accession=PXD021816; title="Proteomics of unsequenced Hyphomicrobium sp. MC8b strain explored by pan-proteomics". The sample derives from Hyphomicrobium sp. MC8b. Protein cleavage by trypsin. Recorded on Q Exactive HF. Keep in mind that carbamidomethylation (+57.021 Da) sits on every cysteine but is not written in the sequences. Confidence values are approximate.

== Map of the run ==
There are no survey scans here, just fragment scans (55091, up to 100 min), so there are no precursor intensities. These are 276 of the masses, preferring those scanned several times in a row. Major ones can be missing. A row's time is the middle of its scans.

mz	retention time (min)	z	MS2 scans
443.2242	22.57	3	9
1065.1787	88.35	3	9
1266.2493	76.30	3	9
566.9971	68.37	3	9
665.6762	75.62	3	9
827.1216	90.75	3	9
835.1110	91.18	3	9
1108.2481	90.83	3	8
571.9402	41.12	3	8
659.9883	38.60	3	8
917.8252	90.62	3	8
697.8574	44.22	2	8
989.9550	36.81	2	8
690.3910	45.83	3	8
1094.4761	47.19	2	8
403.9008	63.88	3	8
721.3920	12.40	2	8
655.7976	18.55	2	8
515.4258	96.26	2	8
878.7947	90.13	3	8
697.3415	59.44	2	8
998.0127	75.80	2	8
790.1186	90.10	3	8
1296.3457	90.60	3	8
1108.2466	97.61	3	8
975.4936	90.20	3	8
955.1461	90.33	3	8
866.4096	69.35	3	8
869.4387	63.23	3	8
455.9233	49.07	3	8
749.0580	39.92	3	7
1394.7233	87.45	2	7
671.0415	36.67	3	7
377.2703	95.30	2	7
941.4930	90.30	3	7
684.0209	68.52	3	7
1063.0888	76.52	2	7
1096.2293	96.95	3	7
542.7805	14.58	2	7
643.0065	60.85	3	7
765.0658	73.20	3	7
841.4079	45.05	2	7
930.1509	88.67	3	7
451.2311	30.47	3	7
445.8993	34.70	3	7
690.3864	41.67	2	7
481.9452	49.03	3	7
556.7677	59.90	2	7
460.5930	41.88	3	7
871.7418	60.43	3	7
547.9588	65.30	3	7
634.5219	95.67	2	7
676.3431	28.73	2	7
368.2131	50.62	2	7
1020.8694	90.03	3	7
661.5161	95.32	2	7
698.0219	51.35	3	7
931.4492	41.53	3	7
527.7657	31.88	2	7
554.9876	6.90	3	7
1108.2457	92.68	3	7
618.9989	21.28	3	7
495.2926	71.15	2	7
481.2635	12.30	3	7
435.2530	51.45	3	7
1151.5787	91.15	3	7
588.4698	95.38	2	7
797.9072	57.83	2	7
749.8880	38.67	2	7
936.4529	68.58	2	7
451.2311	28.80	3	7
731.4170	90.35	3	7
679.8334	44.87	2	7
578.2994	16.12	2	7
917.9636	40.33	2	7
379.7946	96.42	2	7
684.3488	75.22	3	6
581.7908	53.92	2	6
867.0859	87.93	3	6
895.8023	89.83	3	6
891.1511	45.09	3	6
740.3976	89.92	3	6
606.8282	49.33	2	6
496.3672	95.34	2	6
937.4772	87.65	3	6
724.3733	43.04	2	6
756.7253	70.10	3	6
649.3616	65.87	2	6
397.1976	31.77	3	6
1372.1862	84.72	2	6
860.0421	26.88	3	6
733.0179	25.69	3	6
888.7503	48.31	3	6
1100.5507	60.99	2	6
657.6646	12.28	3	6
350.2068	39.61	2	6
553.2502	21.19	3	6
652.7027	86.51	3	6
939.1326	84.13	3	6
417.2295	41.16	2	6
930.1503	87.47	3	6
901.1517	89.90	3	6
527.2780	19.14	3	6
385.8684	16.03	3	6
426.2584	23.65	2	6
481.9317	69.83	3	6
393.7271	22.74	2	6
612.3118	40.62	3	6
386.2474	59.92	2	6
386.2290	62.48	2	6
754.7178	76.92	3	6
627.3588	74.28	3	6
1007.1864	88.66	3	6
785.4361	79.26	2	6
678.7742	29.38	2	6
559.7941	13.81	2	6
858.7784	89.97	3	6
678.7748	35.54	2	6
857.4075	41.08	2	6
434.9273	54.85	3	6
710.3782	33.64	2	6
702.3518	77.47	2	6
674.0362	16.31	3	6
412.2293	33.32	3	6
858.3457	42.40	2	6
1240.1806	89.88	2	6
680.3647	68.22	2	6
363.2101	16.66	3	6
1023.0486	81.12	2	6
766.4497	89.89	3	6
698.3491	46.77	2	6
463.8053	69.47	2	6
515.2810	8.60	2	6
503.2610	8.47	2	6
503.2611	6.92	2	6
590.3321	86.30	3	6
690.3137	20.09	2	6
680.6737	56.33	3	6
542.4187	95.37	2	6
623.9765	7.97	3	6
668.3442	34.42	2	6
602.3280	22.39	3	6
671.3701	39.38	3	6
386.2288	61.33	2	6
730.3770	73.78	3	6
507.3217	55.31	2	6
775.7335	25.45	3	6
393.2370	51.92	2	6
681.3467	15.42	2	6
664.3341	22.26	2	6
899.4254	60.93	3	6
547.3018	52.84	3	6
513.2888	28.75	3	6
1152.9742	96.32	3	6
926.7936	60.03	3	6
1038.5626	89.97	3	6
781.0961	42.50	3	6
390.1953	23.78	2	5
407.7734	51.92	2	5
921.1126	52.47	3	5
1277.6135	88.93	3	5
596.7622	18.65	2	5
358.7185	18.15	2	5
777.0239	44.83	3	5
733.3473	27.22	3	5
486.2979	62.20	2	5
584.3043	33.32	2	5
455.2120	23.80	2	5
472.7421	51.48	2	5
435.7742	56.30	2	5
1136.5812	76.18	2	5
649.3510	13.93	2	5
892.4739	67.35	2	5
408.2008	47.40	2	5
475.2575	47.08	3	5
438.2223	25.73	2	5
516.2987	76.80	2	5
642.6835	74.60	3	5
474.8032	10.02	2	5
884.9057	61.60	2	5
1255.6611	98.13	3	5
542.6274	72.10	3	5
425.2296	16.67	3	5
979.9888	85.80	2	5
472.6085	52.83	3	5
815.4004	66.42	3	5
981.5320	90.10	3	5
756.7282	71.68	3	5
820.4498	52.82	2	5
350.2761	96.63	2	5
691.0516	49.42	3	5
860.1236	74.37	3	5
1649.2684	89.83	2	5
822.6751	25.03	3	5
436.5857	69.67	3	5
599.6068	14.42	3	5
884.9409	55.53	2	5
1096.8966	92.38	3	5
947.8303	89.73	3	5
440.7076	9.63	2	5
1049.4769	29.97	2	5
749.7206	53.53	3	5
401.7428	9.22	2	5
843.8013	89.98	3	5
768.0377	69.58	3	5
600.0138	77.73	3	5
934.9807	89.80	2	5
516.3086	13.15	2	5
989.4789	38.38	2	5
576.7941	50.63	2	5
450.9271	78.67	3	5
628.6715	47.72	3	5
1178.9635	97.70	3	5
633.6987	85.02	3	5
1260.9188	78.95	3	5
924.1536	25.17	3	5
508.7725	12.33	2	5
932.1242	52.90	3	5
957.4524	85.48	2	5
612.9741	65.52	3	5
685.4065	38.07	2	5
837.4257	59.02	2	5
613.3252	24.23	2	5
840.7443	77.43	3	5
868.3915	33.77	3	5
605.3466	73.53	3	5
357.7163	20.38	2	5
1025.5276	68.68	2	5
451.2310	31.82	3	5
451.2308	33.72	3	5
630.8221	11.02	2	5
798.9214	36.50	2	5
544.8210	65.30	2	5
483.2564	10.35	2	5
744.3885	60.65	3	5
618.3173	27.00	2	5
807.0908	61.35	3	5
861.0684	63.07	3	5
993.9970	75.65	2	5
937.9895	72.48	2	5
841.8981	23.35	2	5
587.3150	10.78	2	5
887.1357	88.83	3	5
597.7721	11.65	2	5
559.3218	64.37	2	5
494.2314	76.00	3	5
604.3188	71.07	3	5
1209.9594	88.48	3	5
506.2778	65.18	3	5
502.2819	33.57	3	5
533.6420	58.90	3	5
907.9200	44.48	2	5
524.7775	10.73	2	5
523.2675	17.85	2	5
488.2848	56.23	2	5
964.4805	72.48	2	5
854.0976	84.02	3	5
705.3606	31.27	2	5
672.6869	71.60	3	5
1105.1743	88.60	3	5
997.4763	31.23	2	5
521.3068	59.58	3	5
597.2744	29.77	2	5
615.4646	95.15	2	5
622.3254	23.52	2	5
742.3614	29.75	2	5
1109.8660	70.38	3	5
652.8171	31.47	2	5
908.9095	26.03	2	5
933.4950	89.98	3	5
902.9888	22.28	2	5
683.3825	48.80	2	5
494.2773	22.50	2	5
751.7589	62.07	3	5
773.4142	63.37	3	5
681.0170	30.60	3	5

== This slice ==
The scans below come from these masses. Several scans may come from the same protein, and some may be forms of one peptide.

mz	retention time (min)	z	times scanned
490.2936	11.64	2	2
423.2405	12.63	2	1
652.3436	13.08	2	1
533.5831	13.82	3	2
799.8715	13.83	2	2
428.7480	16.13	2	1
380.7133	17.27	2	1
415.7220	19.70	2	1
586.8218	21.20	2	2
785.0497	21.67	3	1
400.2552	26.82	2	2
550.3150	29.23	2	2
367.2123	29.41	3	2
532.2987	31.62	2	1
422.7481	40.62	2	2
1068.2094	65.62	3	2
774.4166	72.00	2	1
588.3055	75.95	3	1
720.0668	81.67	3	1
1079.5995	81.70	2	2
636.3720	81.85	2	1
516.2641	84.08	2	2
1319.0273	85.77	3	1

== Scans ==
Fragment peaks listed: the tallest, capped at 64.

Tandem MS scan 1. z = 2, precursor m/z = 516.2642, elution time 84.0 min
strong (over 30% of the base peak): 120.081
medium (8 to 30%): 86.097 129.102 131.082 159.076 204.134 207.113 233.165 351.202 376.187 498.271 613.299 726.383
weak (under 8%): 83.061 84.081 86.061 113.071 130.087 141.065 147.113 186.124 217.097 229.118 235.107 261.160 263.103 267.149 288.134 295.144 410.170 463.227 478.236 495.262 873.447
Shortlist:
- ASFLDFFGK (prob. 99%)
Protein: a variant or close relative of Alanine--tRNA ligase (alaS, N0B5V1, Hyphomicrobium denitrificans)
Assigned peaks: 147.113 (y_1) | 204.134 (y_2) | 351.202 (y_3) | 498.271 (y_4) | 613.299 (y_5) | 726.383 (y_6) | 873.447 (y_7) | 159.076 (b_2) | 129.102 (y_1-H2O) | 130.087 (y_1-NH3) | 186.124 (y_2-H2O) | 141.065 (b_2-H2O) | 288.134 (b_3-H2O) | 131.082 (a_2) | 207.113 (int. SF-CO) | 217.097 (int. SF-H2O) | 229.118 (int. LD) | 233.165 (int. FL-CO) | 235.107 (int. SF) | 261.160 (int. FL) | 263.103 (int. DF) | 267.149 (int. FF-CO) | 295.144 (int. FF) | 376.187 (int. FLD) | 410.170 (int. DFF) | 84.081 (imm(K-NH3)) | 86.097 (imm(L/I)) | 120.081 (imm(F))

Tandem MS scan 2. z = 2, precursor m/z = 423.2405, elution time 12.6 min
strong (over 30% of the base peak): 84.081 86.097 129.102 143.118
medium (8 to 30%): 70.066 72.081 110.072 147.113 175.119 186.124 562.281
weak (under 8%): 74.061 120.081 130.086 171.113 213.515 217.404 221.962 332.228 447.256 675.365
Shortlist:
- GLIDDGKK (prob. 99%)
Protein: Alanine--tRNA ligase (alaS, N0B5V1, Hyphomicrobium denitrificans)
Assigned peaks: 147.113 (y_1) | 332.228 (y_3) | 447.256 (y_4) | 562.281 (y_5) | 675.365 (y_6) | 171.113 (b_2) | 129.102 (y_1-H2O) | 130.086 (y_1-NH3) | 143.118 (a_2) | 186.124 (int. GK) | 84.081 (imm(K-NH3)) | 86.097 (imm(L/I))

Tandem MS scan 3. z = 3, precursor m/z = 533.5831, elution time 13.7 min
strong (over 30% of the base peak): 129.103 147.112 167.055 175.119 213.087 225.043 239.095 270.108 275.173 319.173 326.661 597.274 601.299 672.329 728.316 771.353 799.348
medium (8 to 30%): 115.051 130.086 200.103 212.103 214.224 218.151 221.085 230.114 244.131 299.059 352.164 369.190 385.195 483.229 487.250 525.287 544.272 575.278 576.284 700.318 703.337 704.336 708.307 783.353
Shortlist:
- GGGGRPDMAQAGGPDGAK (prob. 99%)
Protein: Alanine--tRNA ligase (alaS, N0B5V1, Hyphomicrobium denitrificans)
Assigned peaks: 147.112 (y_1) | 218.151 (y_2) | 275.173 (y_3) | 487.250 (y_5) | 244.131 (y_5²⁺) | 544.272 (y_6) | 601.299 (y_7) | 672.329 (y_8) | 771.353 (y_17²⁺) | 115.051 (b_2) | 385.195 (b_5) | 597.274 (b_7) | 728.316 (b_8) | 799.348 (b_9) | 129.103 (y_1-H2O) | 130.086 (y_1-NH3) | 783.353 (y_9-NH3) | 700.318 (a_8) | 200.103 (int. AQ) | 212.103 (int. GGP) | 213.087 (int. PD) | 270.108 (int. GPD) | 369.190 (int. RPD)

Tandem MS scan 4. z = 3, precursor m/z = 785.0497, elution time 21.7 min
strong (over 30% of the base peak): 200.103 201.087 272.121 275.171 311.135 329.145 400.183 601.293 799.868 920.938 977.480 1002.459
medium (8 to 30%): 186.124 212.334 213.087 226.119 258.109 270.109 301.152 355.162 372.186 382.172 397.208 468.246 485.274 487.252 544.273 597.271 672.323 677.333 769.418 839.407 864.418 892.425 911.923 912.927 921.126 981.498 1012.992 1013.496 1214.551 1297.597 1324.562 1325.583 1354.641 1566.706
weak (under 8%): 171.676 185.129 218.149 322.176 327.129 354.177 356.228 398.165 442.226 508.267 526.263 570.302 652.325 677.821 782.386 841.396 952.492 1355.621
Against scan 3, this peptide measures about 754.40 Da heavier. Shared peaks include scan 3's y_2, y_3, y_5, y_6, y_7 and y_8.
Shortlist:
- AGAEALGGKGGGGRPDMAQAGGPDGAK (prob. 99%)
Protein: Alanine--tRNA ligase (alaS, N0B5V1, Hyphomicrobium denitrificans)
Assigned peaks: 218.149 (y_2) | 275.171 (y_3) | 487.252 (y_5) | 544.273 (y_6) | 601.293 (y_7) | 301.152 (y_7²⁺) | 672.323 (y_8) | 1002.459 (y_11) | 1214.551 (y_13) | 799.868 (y_18²⁺) | 892.425 (y_20²⁺) | 920.938 (y_21²⁺) | 977.480 (y_22²⁺) | 1012.992 (y_23²⁺) | 200.103 (b_3) | 329.145 (b_4) | 400.183 (b_5) | 570.302 (b_14²⁺) | 841.396 (b_19²⁺) | 372.186 (y_4-H2O) | 526.263 (y_6-H2O) | 782.386 (y_9-H2O) | 911.923 (y_21-H2O²⁺) | 311.135 (b_4-H2O) | 382.172 (b_5-H2O) | 185.129 (int. AL) | 186.124 (int. GK) | 201.087 (int. AE) | 213.087 (int. PD) | 258.109 (int. GAE) | 270.109 (int. GPD) | 272.121 (int. AEA) | 327.129 (int. GGPD) | 356.228 (int. LGGK) | 1013.496 (y_23²⁺ isotope)

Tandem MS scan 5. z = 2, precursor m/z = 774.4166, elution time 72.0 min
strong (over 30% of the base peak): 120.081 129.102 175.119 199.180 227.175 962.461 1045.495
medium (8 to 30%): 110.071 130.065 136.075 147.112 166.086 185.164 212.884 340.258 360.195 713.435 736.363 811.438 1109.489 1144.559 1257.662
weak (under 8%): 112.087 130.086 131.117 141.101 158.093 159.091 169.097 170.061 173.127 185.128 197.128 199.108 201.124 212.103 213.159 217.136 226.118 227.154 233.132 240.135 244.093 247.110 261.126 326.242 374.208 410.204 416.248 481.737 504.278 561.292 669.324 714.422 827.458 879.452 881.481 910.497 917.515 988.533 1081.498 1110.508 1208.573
Shortlist:
- LILVM(ox)PETMSIER (prob. 45%)
- LILVM(ox)PETMSLER (prob. 45%)
These differ only by I and L, which have the same mass.
Protein: cysteine synthase (SAMN04488557_3433, A0A1I7NTL5, Hyphomicrobium facile)
Assigned peaks (first sequence): 175.119 (y_1) | 504.278 (y_4) | 736.363 (y_6) | 962.461 (y_8) | 481.737 (y_8²⁺) | 1109.489 (y_9) | 1208.573 (y_10) | 227.175 (b_2) | 340.258 (b_3) | 158.093 (y_1-NH3) | 1045.495 (y_9-CH4SO) | 199.180 (a_2) | 173.127 (int. SI-CO) | 185.164 (int. LV-CO) | 201.124 (int. SI) | 213.159 (int. LV) | 247.110 (int. VM(ox)) | 326.242 (int. ILV) | 360.195 (int. LVM(ox)) | 112.087 (imm(R-NH3))

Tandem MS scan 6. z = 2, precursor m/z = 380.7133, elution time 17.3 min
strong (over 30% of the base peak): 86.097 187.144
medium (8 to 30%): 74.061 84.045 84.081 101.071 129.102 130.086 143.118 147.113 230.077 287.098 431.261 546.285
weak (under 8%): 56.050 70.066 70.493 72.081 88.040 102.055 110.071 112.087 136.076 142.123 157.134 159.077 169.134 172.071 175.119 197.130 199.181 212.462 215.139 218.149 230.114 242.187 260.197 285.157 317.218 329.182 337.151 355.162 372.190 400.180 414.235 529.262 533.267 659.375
Shortlist:
- TLDNGLK (prob. 99%)
Protein: Alanine--tRNA ligase (alaS, N0B5V1, Hyphomicrobium denitrificans)
Assigned peaks: 147.113 (y_1) | 260.197 (y_2) | 317.218 (y_3) | 431.261 (y_4) | 546.285 (y_5) | 659.375 (y_6) | 215.139 (b_2) | 129.102 (y_1-H2O) | 130.086 (y_1-NH3) | 242.187 (y_2-H2O) | 414.235 (y_4-NH3) | 529.262 (y_5-NH3) | 197.130 (b_2-H2O) | 74.061 (a_1) | 187.144 (a_2) | 172.071 (int. NG) | 230.077 (int. DN) | 285.157 (int. NGL) | 287.098 (int. DNG) | 400.180 (int. LDNG) | 84.081 (imm(K-NH3)) | 86.097 (imm(L/I)) | 88.040 (imm(D))

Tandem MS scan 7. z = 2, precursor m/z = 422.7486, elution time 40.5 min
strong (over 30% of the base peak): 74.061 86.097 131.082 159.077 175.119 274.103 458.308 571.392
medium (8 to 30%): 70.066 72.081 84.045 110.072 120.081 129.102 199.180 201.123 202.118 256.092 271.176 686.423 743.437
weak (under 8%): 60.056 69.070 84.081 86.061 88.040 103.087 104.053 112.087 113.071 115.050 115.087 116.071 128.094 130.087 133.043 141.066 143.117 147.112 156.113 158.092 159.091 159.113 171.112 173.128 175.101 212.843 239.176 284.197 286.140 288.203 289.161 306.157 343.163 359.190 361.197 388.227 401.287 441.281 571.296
Shortlist:
- TGDIGLIR (prob. 99%)
Protein: a variant or close relative of Alanine--tRNA ligase (alaS, N0B5V1, Hyphomicrobium denitrificans)
Assigned peaks: 175.119 (y_1) | 288.203 (y_2) | 401.287 (y_3) | 458.308 (y_4) | 571.392 (y_5) | 686.423 (y_6) | 743.437 (y_7) | 159.077 (b_2) | 274.103 (b_3) | 158.092 (y_1-NH3) | 271.176 (y_2-NH3) | 441.281 (y_4-NH3) | 141.066 (b_2-H2O) | 256.092 (b_3-H2O) | 74.061 (a_1) | 131.082 (a_2) | 143.117 (int. IG-CO) | 171.112 (int. IG) | 284.197 (int. IGL) | 286.140 (int. GDI) | 343.163 (int. GDIG) | 86.097 (imm(L/I)) | 88.040 (imm(D)) | 112.087 (imm(R-NH3))

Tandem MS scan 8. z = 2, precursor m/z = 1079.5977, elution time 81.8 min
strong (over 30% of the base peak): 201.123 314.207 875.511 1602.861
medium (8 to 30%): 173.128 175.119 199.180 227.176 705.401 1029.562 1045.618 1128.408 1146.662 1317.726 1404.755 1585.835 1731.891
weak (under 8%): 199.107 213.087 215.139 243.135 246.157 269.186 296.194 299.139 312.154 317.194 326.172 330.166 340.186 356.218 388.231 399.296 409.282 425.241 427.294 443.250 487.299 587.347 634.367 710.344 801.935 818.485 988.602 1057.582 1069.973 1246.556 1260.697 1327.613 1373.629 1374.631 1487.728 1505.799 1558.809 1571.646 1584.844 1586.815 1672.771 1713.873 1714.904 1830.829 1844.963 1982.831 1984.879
Shortlist:
- TVLIEPTSGNTGIGLAFVAAAR (prob. 99%)
Protein: cysteine synthase (SAMN04488557_3433, A0A1I7NTL5, Hyphomicrobium facile)
Assigned peaks: 175.119 (y_1) | 246.157 (y_2) | 317.194 (y_3) | 388.231 (y_4) | 487.299 (y_5) | 634.367 (y_6) | 705.401 (y_7) | 818.485 (y_8) | 875.511 (y_9) | 988.602 (y_10) | 1045.618 (y_11) | 1146.662 (y_12) | 1260.697 (y_13) | 1317.726 (y_14) | 1404.755 (y_15) | 1505.799 (y_16) | 1602.861 (y_17) | 801.935 (y_17²⁺) | 1731.891 (y_18) | 1844.963 (y_19) | 201.123 (b_2) | 314.207 (b_3) | 427.294 (b_4) | 1584.844 (y_17-H2O) | 1585.835 (y_17-NH3) | 1713.873 (y_18-H2O) | 1714.904 (y_18-NH3) | 296.194 (b_3-H2O) | 409.282 (b_4-H2O) | 173.128 (a_2) | 399.296 (a_4) | 199.107 (int. PT) | 199.180 (int. LI-CO) | 215.139 (int. IE-CO) | 227.176 (int. LI) | 243.135 (int. IE) | 340.186 (int. IEP) | 356.218 (int. LIE)

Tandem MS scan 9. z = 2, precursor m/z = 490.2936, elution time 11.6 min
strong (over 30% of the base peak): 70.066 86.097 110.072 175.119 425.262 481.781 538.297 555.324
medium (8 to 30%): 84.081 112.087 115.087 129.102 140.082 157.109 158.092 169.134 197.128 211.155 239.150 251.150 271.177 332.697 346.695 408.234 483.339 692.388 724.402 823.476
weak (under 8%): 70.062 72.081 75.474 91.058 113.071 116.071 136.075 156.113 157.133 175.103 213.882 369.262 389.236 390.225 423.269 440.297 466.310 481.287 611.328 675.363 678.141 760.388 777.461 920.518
Shortlist:
- RVIADHLR (prob. 99%)
Protein: Alanine--tRNA ligase (alaS, N0B5V1, Hyphomicrobium denitrificans)
Assigned peaks: 175.119 (y_1) | 425.262 (y_3) | 611.328 (y_5) | 724.402 (y_6) | 823.476 (y_7) | 369.262 (b_3) | 440.297 (b_4) | 555.324 (b_5) | 692.388 (b_6) | 346.695 (b_6²⁺) | 157.109 (y_1-H2O) | 158.092 (y_1-NH3) | 271.177 (y_2-NH3) | 408.234 (y_3-NH3) | 239.150 (b_2-NH3) | 423.269 (b_4-NH3) | 538.297 (b_5-NH3) | 675.363 (b_6-NH3) | 481.287 (precursor-H2O²⁺) | 481.781 (precursor-NH3²⁺) | 251.150 (int. HL) | 72.081 (imm(V)) | 86.097 (imm(L/I)) | 110.072 (imm(H)) | 112.087 (imm(R-NH3))

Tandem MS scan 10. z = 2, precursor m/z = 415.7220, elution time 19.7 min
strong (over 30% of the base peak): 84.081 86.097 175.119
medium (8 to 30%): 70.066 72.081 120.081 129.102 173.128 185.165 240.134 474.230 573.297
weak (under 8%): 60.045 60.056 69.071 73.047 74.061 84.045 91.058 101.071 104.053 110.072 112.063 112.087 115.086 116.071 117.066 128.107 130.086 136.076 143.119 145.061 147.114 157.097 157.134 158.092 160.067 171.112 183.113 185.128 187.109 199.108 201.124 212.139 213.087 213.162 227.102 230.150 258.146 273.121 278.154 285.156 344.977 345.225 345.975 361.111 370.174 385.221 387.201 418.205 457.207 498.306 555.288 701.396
Shortlist:
- GSLVSPDR (prob. 95%)
Protein: Alanine--tRNA ligase (alaS, N0B5V1, Hyphomicrobium denitrificans)
Assigned peaks: 175.119 (y_1) | 387.201 (y_3) | 474.230 (y_4) | 573.297 (y_5) | 145.061 (b_2) | 258.146 (b_3) | 158.092 (y_1-NH3) | 273.121 (y_2-NH3) | 370.174 (y_3-NH3) | 457.207 (y_4-NH3) | 555.288 (y_5-H2O) | 240.134 (b_3-H2O) | 117.066 (a_2) | 230.150 (a_3) | 173.128 (int. SL-CO) | 183.113 (int. SL-H2O) | 187.109 (int. VS) | 201.124 (int. SL) | 213.087 (int. PD) | 60.045 (imm(S)) | 70.066 (imm(P)) | 72.081 (imm(V)) | 86.097 (imm(L/I)) | 112.087 (imm(R-NH3))

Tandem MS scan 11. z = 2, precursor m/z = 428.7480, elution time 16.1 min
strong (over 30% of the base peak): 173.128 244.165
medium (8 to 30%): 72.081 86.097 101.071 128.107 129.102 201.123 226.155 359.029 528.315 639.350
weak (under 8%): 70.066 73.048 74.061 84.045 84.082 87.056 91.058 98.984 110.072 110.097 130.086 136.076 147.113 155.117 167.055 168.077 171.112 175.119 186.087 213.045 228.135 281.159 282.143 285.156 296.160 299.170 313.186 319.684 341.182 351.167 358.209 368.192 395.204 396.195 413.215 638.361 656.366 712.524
Shortlist:
- TVQGLNPK (prob. 90%)
Protein: Alanine--tRNA ligase (alaS, N0B5V1, Hyphomicrobium denitrificans)
Assigned peaks: 147.113 (y_1) | 244.165 (y_2) | 358.209 (y_3) | 528.315 (y_5) | 201.123 (b_2) | 129.102 (y_1-H2O) | 130.086 (y_1-NH3) | 226.155 (y_2-H2O) | 341.182 (y_3-NH3) | 639.350 (y_6-NH3) | 368.192 (b_4-H2O) | 74.061 (a_1) | 173.128 (a_2) | 171.112 (int. GL) | 186.087 (int. QG) | 228.135 (int. VQ) | 285.156 (int. VQG) | 299.170 (int. QGL) | 413.215 (int. QGLN) | 70.066 (imm(P)) | 72.081 (imm(V)) | 84.045 (imm(Q-NH3)) | 84.082 (imm(K-NH3)) | 86.097 (imm(L/I)) | 87.056 (imm(N)) | 101.071 (imm(Q))

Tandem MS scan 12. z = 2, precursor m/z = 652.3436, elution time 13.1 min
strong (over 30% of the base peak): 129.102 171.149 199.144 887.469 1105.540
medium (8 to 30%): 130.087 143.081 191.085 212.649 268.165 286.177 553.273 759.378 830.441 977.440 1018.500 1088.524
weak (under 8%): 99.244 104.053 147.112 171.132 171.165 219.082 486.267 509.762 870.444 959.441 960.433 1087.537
Shortlist:
- VVSMGSTRPGANK (prob. 99%)
Protein: Alanine--tRNA ligase (alaS, N0B5V1, Hyphomicrobium denitrificans)
Assigned peaks: 147.112 (y_1) | 486.267 (y_5) | 830.441 (y_8) | 887.469 (y_9) | 1018.500 (y_10) | 509.762 (y_10²⁺) | 1105.540 (y_11) | 553.273 (y_11²⁺) | 199.144 (b_2) | 286.177 (b_3) | 129.102 (y_1-H2O) | 130.087 (y_1-NH3) | 870.444 (y_9-NH3) | 1087.537 (y_11-H2O) | 1088.524 (y_11-NH3) | 268.165 (b_3-H2O) | 171.149 (a_2) | 191.085 (int. SM-CO) | 219.082 (int. SM) | 104.053 (imm(M))

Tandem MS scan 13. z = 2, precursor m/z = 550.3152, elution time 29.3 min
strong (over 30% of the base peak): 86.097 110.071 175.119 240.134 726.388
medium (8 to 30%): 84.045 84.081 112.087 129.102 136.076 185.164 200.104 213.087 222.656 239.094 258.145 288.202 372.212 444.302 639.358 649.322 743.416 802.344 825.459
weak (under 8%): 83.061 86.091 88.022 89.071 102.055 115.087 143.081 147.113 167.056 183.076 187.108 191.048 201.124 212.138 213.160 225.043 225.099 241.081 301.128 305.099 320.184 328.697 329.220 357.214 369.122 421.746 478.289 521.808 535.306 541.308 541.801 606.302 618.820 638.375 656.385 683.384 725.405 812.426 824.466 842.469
Against scan 10, the neutral mass is about 269.19 Da heavier. Shared peaks include scan 10's b_3 and y_1. Shifted by that mass: that scan's y_3 to 656.385 (y_5 here), y_4 to 743.416 (y_6 here).
Shortlist:
- GSLVSPDRLR (prob. 99%)
Protein: Alanine--tRNA ligase (alaS, N0B5V1, Hyphomicrobium denitrificans)
Assigned peaks: 175.119 (y_1) | 288.202 (y_2) | 444.302 (y_3) | 656.385 (y_5) | 328.697 (y_5²⁺) | 743.416 (y_6) | 372.212 (y_6²⁺) | 421.746 (y_7²⁺) | 478.289 (y_8²⁺) | 521.808 (y_9²⁺) | 258.145 (b_3) | 357.214 (b_4) | 812.426 (b_8) | 638.375 (y_5-H2O) | 639.358 (y_5-NH3) | 320.184 (y_5-NH3²⁺) | 725.405 (y_6-H2O) | 726.388 (y_6-NH3) | 824.466 (y_7-H2O) | 825.459 (y_7-NH3) | 240.134 (b_3-H2O) | 329.220 (a_4) | 541.801 (precursor-NH3²⁺) | 185.164 (int. LV-CO) | 187.108 (int. VS) | 201.124 (int. SL) | 213.087 (int. PD) | 213.160 (int. LV) | 86.097 (imm(L/I)) | 112.087 (imm(R-NH3))

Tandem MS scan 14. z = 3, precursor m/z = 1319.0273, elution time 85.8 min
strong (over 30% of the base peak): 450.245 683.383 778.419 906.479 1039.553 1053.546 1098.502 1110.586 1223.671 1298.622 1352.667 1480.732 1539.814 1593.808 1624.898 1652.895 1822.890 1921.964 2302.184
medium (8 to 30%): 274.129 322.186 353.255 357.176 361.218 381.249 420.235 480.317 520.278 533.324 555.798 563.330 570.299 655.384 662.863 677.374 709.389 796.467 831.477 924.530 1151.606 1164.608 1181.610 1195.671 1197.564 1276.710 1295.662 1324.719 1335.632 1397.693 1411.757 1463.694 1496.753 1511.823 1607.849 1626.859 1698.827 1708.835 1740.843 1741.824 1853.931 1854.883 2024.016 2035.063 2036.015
Shortlist:
- GPHKIQGIGAGFIPGNLDQSLIDEVVTVSSDTAFEVSR isolated at M+1 (prob. 80%)
- GPHKIQGIGAGFIPGN(deam)LDQSLIDEVVTVSSDTAFEVSR (prob. 5%)
- anything else (prob. 15%)
A deamidated peptide is hard to tell from a heavier isotope of the unmodified one.
Protein: cysteine synthase (SAMN04488557_3433, A0A1I7NTL5, Hyphomicrobium facile)
Assigned peaks (first sequence): 361.218 (y_3) | 1098.502 (y_10) | 1197.564 (y_11) | 1298.622 (y_12) | 1397.693 (y_13) | 1496.753 (y_14) | 1740.843 (y_16) | 1853.931 (y_17) | 420.235 (b_4) | 533.324 (b_5) | 831.477 (b_8) | 1276.710 (b_13) | 2036.015 (y_19-H2O) | 274.129 (b_3-H2O) | 322.186 (b_6-H2O²⁺)

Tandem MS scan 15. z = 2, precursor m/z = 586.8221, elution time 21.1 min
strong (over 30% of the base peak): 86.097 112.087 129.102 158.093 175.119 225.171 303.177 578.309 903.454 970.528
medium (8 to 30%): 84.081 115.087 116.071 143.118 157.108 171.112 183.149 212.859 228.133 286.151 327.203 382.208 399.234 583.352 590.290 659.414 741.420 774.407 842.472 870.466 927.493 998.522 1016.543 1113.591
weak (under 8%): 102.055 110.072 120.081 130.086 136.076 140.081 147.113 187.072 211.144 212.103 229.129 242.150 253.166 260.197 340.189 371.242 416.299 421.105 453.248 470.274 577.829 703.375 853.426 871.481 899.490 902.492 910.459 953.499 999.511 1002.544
Shortlist:
- RLEALTGEGAR (prob. 50%)
- RIEALTGEGAR (prob. 50%)
These differ only by I and L, which have the same mass.
Protein: Alanine--tRNA ligase (alaS, N0B5V1, Hyphomicrobium denitrificans)
Assigned peaks (first sequence): 175.119 (y_1) | 303.177 (y_3) | 590.290 (y_6) | 703.375 (y_7) | 774.407 (y_8) | 903.454 (y_9) | 1016.543 (y_10) | 399.234 (b_3) | 470.274 (b_4) | 583.352 (b_5) | 741.420 (b_7) | 870.466 (b_8) | 927.493 (b_9) | 998.522 (b_10) | 157.108 (y_1-H2O) | 158.093 (y_1-NH3) | 229.129 (y_2-NH3) | 286.151 (y_3-NH3) | 999.511 (y_10-NH3) | 253.166 (b_2-NH3) | 382.208 (b_3-NH3) | 453.248 (b_4-NH3) | 853.426 (b_8-NH3) | 910.459 (b_9-NH3) | 371.242 (a_3) | 842.472 (a_8) | 899.490 (a_9) | 970.528 (a_10) | 578.309 (precursor-NH3²⁺) | 187.072 (int. GE) | 86.097 (imm(L/I)) | 102.055 (imm(E)) | 112.087 (imm(R-NH3))

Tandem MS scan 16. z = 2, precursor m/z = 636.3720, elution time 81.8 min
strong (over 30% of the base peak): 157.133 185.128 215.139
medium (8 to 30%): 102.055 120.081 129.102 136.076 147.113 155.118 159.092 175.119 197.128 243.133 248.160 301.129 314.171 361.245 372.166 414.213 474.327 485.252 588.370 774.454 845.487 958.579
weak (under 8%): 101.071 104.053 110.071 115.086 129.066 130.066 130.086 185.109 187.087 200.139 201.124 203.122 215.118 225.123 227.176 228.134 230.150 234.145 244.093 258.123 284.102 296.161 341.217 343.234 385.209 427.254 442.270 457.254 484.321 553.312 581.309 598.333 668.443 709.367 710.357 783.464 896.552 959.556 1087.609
Shortlist:
- AIELAWNLLTK (prob. 99%)
Protein: Alanine--tRNA ligase (alaS, N0B5V1, Hyphomicrobium denitrificans)
Assigned peaks: 147.113 (y_1) | 248.160 (y_2) | 361.245 (y_3) | 474.327 (y_4) | 588.370 (y_5) | 774.454 (y_6) | 845.487 (y_7) | 958.579 (y_8) | 1087.609 (y_9) | 185.128 (b_2) | 314.171 (b_3) | 427.254 (b_4) | 129.102 (y_1-H2O) | 130.086 (y_1-NH3) | 230.150 (y_2-H2O) | 343.234 (y_3-H2O) | 296.161 (b_3-H2O) | 157.133 (a_2) | 197.128 (int. LT-H2O) | 200.139 (int. NL-CO) | 215.139 (int. LT) | 225.123 (int. IE-H2O) | 227.176 (int. LL) | 228.134 (int. NL) | 243.133 (int. IE) | 258.123 (int. AW) | 301.129 (int. WN) | 341.217 (int. NLL) | 372.166 (int. AWN) | 414.213 (int. WNL) | 485.252 (int. LAWN) | 102.055 (imm(E)) | 159.092 (imm(W))

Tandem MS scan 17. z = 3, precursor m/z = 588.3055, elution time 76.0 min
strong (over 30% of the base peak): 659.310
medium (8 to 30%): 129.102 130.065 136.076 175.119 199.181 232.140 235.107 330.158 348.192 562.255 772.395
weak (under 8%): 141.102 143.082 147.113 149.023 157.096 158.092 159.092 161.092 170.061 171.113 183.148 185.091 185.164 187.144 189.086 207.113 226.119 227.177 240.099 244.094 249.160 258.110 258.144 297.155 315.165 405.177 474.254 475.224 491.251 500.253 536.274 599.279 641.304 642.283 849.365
Shortlist:
- STSFLIADGVLPSNEGR (prob. 99%)
Protein: Alanine--tRNA ligase (alaS, N0B5V1, Hyphomicrobium denitrificans)
Assigned peaks: 175.119 (y_1) | 232.140 (y_2) | 475.224 (y_4) | 562.255 (y_5) | 659.310 (y_6) | 330.158 (y_6²⁺) | 772.395 (y_7) | 189.086 (b_2) | 536.274 (b_5) | 158.092 (y_1-NH3) | 641.304 (y_6-H2O) | 642.283 (y_6-NH3) | 258.110 (b_3-H2O) | 405.177 (b_4-H2O) | 161.092 (a_2) | 129.102 (int. GV-CO) | 157.096 (int. GV) | 185.091 (int. PS) | 199.181 (int. LI-CO) | 207.113 (int. SF-CO) | 227.177 (int. LI) | 235.107 (int. SF) | 244.094 (int. NE) | 348.192 (int. SFL)

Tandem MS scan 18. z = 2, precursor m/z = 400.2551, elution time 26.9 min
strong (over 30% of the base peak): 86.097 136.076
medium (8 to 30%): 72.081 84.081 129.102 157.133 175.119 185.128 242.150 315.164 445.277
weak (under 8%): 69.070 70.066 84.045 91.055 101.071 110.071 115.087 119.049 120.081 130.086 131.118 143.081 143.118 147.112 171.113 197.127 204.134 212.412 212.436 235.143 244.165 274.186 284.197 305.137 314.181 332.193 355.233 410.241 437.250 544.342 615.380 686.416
Shortlist:
- IAAVLQGK (prob. 99%)
Protein: Alanine--tRNA ligase (alaS, N0B5V1, Hyphomicrobium denitrificans)
Assigned peaks: 147.112 (y_1) | 204.134 (y_2) | 332.193 (y_3) | 445.277 (y_4) | 544.342 (y_5) | 615.380 (y_6) | 686.416 (y_7) | 185.128 (b_2) | 355.233 (b_4) | 129.102 (y_1-H2O) | 130.086 (y_1-NH3) | 314.181 (y_3-H2O) | 315.164 (y_3-NH3) | 157.133 (a_2) | 115.087 (int. AA-CO) | 143.081 (int. AA) | 143.118 (int. AV-CO) | 171.113 (int. AV) | 242.150 (int. LQ) | 284.197 (int. AVL) | 72.081 (imm(V)) | 84.045 (imm(Q-NH3)) | 84.081 (imm(K-NH3)) | 86.097 (imm(L/I)) | 101.071 (imm(Q))

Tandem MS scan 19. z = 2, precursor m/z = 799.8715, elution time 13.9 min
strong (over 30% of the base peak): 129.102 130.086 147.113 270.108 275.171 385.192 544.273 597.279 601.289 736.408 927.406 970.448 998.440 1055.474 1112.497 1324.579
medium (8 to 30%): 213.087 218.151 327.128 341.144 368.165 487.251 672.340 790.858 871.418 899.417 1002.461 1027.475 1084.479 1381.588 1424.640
Same neutral mass as scan 3, in a different charge state and at about the same time. The peaks in common include that scan's b_7, y_1, y_2, y_3, y_5, y_6, y_7 and y_8.
Shortlist:
- GGGGRPDMAQAGGPDGAK (prob. 99%)
Protein: Alanine--tRNA ligase (alaS, N0B5V1, Hyphomicrobium denitrificans)
Assigned peaks: 147.113 (y_1) | 218.151 (y_2) | 275.171 (y_3) | 487.251 (y_5) | 544.273 (y_6) | 601.289 (y_7) | 672.340 (y_8) | 871.418 (y_10) | 1002.461 (y_11) | 385.192 (b_5) | 597.279 (b_7) | 927.406 (b_10) | 998.440 (b_11) | 1055.474 (b_12) | 1112.497 (b_13) | 1324.579 (b_15) | 1381.588 (b_16) | 129.102 (y_1-H2O) | 130.086 (y_1-NH3) | 368.165 (b_5-NH3) | 899.417 (a_10) | 970.448 (a_11) | 1027.475 (a_12) | 790.858 (precursor-H2O²⁺) | 213.087 (int. PD) | 270.108 (int. GPD) | 327.128 (int. GGPD) | 341.144 (int. PDGA)

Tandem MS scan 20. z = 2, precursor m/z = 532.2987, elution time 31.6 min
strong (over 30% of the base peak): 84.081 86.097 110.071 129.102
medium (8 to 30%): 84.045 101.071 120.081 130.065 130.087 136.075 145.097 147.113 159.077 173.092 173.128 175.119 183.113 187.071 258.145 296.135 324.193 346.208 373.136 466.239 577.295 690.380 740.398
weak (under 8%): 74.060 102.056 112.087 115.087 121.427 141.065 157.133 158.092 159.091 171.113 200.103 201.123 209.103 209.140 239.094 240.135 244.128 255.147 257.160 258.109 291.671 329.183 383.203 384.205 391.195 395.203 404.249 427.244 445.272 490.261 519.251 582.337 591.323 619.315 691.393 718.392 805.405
Shortlist:
- (pyro)-QVLGTHVAQK (prob. 99%)
Protein: Alanine--tRNA ligase (alaS, N0B5V1, Hyphomicrobium denitrificans)
Assigned peaks: 147.113 (y_1) | 346.208 (y_3) | 445.272 (y_4) | 582.337 (y_5) | 291.671 (y_5²⁺) | 740.398 (y_7) | 427.244 (y_8²⁺) | 324.193 (b_3) | 619.315 (b_6) | 718.392 (b_7) | 129.102 (y_1-H2O) | 130.087 (y_1-NH3) | 257.160 (y_2-H2O) | 258.145 (y_2-NH3) | 329.183 (y_3-NH3) | 84.045 (a_1) | 183.113 (a_2) | 591.323 (a_6) | 296.135 (int. GTH) | 395.203 (int. GTHV) | 74.060 (imm(T)) | 84.081 (imm(K-NH3)) | 86.097 (imm(L/I)) | 101.071 (imm(Q)) | 110.071 (imm(H))
Probably mixed in: DAADISVTDR (2+), giving 175.119 (y_1) | 187.071 (b_2) | 258.109 (b_3) | 373.136 (b_4) | 391.195 (y_3) | 490.261 (y_4) | 577.295 (y_5) | 690.380 (y_6) | 805.405 (y_7)

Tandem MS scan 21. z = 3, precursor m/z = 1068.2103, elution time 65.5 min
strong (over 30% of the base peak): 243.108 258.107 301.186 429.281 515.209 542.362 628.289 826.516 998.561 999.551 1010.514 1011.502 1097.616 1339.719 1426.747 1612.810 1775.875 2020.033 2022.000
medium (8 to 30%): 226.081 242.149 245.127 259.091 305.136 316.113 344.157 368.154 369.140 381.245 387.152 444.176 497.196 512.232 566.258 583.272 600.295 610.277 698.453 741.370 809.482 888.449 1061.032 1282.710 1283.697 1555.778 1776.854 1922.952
Shortlist:
- AGDEGALILNQTPFYGESGGQVGDQGVIKGPK (prob. 99%)
Protein: Alanine--tRNA ligase (alaS, N0B5V1, Hyphomicrobium denitrificans)
Assigned peaks: 301.186 (y_3) | 429.281 (y_4) | 542.362 (y_5) | 698.453 (y_7) | 826.516 (y_8) | 998.561 (y_10) | 1097.616 (y_11) | 1282.710 (y_13) | 1339.719 (y_14) | 1426.747 (y_15) | 1555.778 (y_16) | 1612.810 (y_17) | 1775.875 (y_18) | 888.449 (y_18²⁺) | 1922.952 (y_19) | 2020.033 (y_20) | 1010.514 (y_20²⁺) | 1061.032 (y_21²⁺) | 1776.854 (b_17) | 809.482 (y_8-NH3) | 226.081 (b_3-H2O) | 242.149 (int. GAL) | 243.108 (int. NQ) | 245.127 (int. PF) | 258.107 (int. EGA) | 344.157 (int. NQT)

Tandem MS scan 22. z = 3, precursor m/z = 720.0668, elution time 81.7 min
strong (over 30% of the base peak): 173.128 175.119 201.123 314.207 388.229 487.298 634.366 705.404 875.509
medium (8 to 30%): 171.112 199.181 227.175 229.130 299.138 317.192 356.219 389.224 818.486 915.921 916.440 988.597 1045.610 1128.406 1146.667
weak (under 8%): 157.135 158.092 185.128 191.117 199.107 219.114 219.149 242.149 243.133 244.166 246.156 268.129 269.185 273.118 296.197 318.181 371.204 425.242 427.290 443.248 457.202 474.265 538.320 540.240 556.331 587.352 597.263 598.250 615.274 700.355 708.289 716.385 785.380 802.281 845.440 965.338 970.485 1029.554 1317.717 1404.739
The same neutral mass as scan 8, at another charge and at about the same time. The peaks in common include that scan's y_6, y_7, y_8, y_9, y_10, y_11, y_12 and y_14.
Shortlist:
- TVLIEPTSGNTGIGLAFVAAAR (prob. 99%)
Protein: cysteine synthase (SAMN04488557_3433, A0A1I7NTL5, Hyphomicrobium facile)
Assigned peaks: 175.119 (y_1) | 246.156 (y_2) | 317.192 (y_3) | 388.229 (y_4) | 487.298 (y_5) | 634.366 (y_6) | 705.404 (y_7) | 818.486 (y_8) | 875.509 (y_9) | 988.597 (y_10) | 1045.610 (y_11) | 1146.667 (y_12) | 1317.717 (y_14) | 201.123 (b_2) | 314.207 (b_3) | 427.290 (b_4) | 556.331 (b_5) | 158.092 (y_1-NH3) | 229.130 (y_2-NH3) | 371.204 (y_4-NH3) | 296.197 (b_3-H2O) | 538.320 (b_5-H2O) | 173.128 (a_2) | 157.135 (int. LA-CO) | 171.112 (int. GI) | 185.128 (int. LA) | 191.117 (int. AF-CO) | 199.107 (int. PT) | 199.181 (int. LI-CO) | 219.114 (int. AF) | 227.175 (int. LI) | 242.149 (int. GLA) | 243.133 (int. IE) | 273.118 (int. GNT) | 318.181 (int. AFV) | 356.219 (int. LIE) | 457.202 (int. PTSGN)

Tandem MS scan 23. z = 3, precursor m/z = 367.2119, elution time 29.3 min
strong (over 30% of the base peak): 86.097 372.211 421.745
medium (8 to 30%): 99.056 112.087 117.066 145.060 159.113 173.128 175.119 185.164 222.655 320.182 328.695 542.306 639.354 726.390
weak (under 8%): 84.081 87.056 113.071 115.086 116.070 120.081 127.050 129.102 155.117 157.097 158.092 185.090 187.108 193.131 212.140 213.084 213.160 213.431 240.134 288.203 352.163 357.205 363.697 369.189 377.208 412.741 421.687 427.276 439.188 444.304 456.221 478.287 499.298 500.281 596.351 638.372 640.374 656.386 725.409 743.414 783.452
The same neutral mass as scan 13, at another charge and at about the same time. Recurring here: that scan's y_2, y_3, y_5, y_5²⁺, y_6, y_6²⁺, y_7²⁺ and y_8²⁺.
Shortlist:
- GSLVSPDRLR (prob. 99%)
Protein: Alanine--tRNA ligase (alaS, N0B5V1, Hyphomicrobium denitrificans)
Assigned peaks: 175.119 (y_1) | 288.203 (y_2) | 444.304 (y_3) | 222.655 (y_3²⁺) | 656.386 (y_5) | 328.695 (y_5²⁺) | 743.414 (y_6) | 372.211 (y_6²⁺) | 421.745 (y_7²⁺) | 478.287 (y_8²⁺) | 145.060 (b_2) | 158.092 (y_1-NH3) | 427.276 (y_3-NH3) | 542.306 (y_4-NH3) | 638.372 (y_5-H2O) | 639.354 (y_5-NH3) | 320.182 (y_5-NH3²⁺) | 725.409 (y_6-H2O) | 726.390 (y_6-NH3) | 363.697 (y_6-NH3²⁺) | 412.741 (y_7-H2O²⁺) | 127.050 (b_2-H2O) | 240.134 (b_3-H2O) | 117.066 (a_2) | 157.097 (int. SP-CO) | 159.113 (int. VS-CO) | 185.090 (int. SP) | 185.164 (int. LV-CO) | 187.108 (int. VS) | 213.160 (int. LV) | 369.189 (int. PDR) | 456.221 (int. SPDR) | 86.097 (imm(L/I)) | 112.087 (imm(R-NH3))

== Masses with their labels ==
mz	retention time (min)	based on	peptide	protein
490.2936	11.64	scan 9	RVIADHLR	alaS
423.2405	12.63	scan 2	GLIDDGKK	alaS
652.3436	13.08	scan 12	VVSMGSTRPGANK	alaS
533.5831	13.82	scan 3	GGGGRPDMAQAGGPDGAK	alaS
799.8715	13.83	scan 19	GGGGRPDMAQAGGPDGAK	alaS
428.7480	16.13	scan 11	TVQGLNPK	alaS
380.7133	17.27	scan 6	TLDNGLK	alaS
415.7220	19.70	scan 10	GSLVSPDR	alaS
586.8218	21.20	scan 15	RLEALTGEGAR (I or L uncertain)	alaS
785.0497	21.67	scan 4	AGAEALGGKGGGGRPDMAQAGGPDGAK	alaS
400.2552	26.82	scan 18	IAAVLQGK	alaS
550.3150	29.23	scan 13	GSLVSPDRLR	alaS
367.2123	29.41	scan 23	GSLVSPDRLR	alaS
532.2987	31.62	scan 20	(pyro)-QVLGTHVAQK	alaS
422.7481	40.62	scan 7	TGDIGLIR	a variant or close relative of alaS
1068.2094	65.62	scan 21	AGDEGALILNQTPFYGESGGQVGDQGVIKGPK	alaS
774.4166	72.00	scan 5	LILVM(ox)PETMSIER (I or L uncertain)	cysteine synthase (A0A1I7NTL5)
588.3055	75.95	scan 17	STSFLIADGVLPSNEGR	alaS
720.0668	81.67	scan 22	TVLIEPTSGNTGIGLAFVAAAR	cysteine synthase (A0A1I7NTL5)
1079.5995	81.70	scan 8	TVLIEPTSGNTGIGLAFVAAAR	cysteine synthase (A0A1I7NTL5)
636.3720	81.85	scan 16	AIELAWNLLTK	alaS
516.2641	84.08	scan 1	ASFLDFFGK	a variant or close relative of alaS
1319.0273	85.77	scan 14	GPHKIQGIGAGFIPGNLDQSLIDEVVTVSSDTAFEVSR isolated at M+1 (uncertain)	cysteine synthase (A0A1I7NTL5)

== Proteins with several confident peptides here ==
- Scans 1, 2, 3, 4, 6, 7, 9, 10, 11, 12, 13, 15, 16, 17, 18, 19, 20, 21 and 23: 17 peptides of Alanine--tRNA ligase (alaS, N0B5V1, Hyphomicrobium denitrificans) or of its close relatives.
- Scans 5, 8, 14 and 22: 3 peptides of cysteine synthase (SAMN04488557_3433, A0A1I7NTL5, Hyphomicrobium facile). These scans cover residues 86-107, 111-123 and 237-274 of its 333 residues.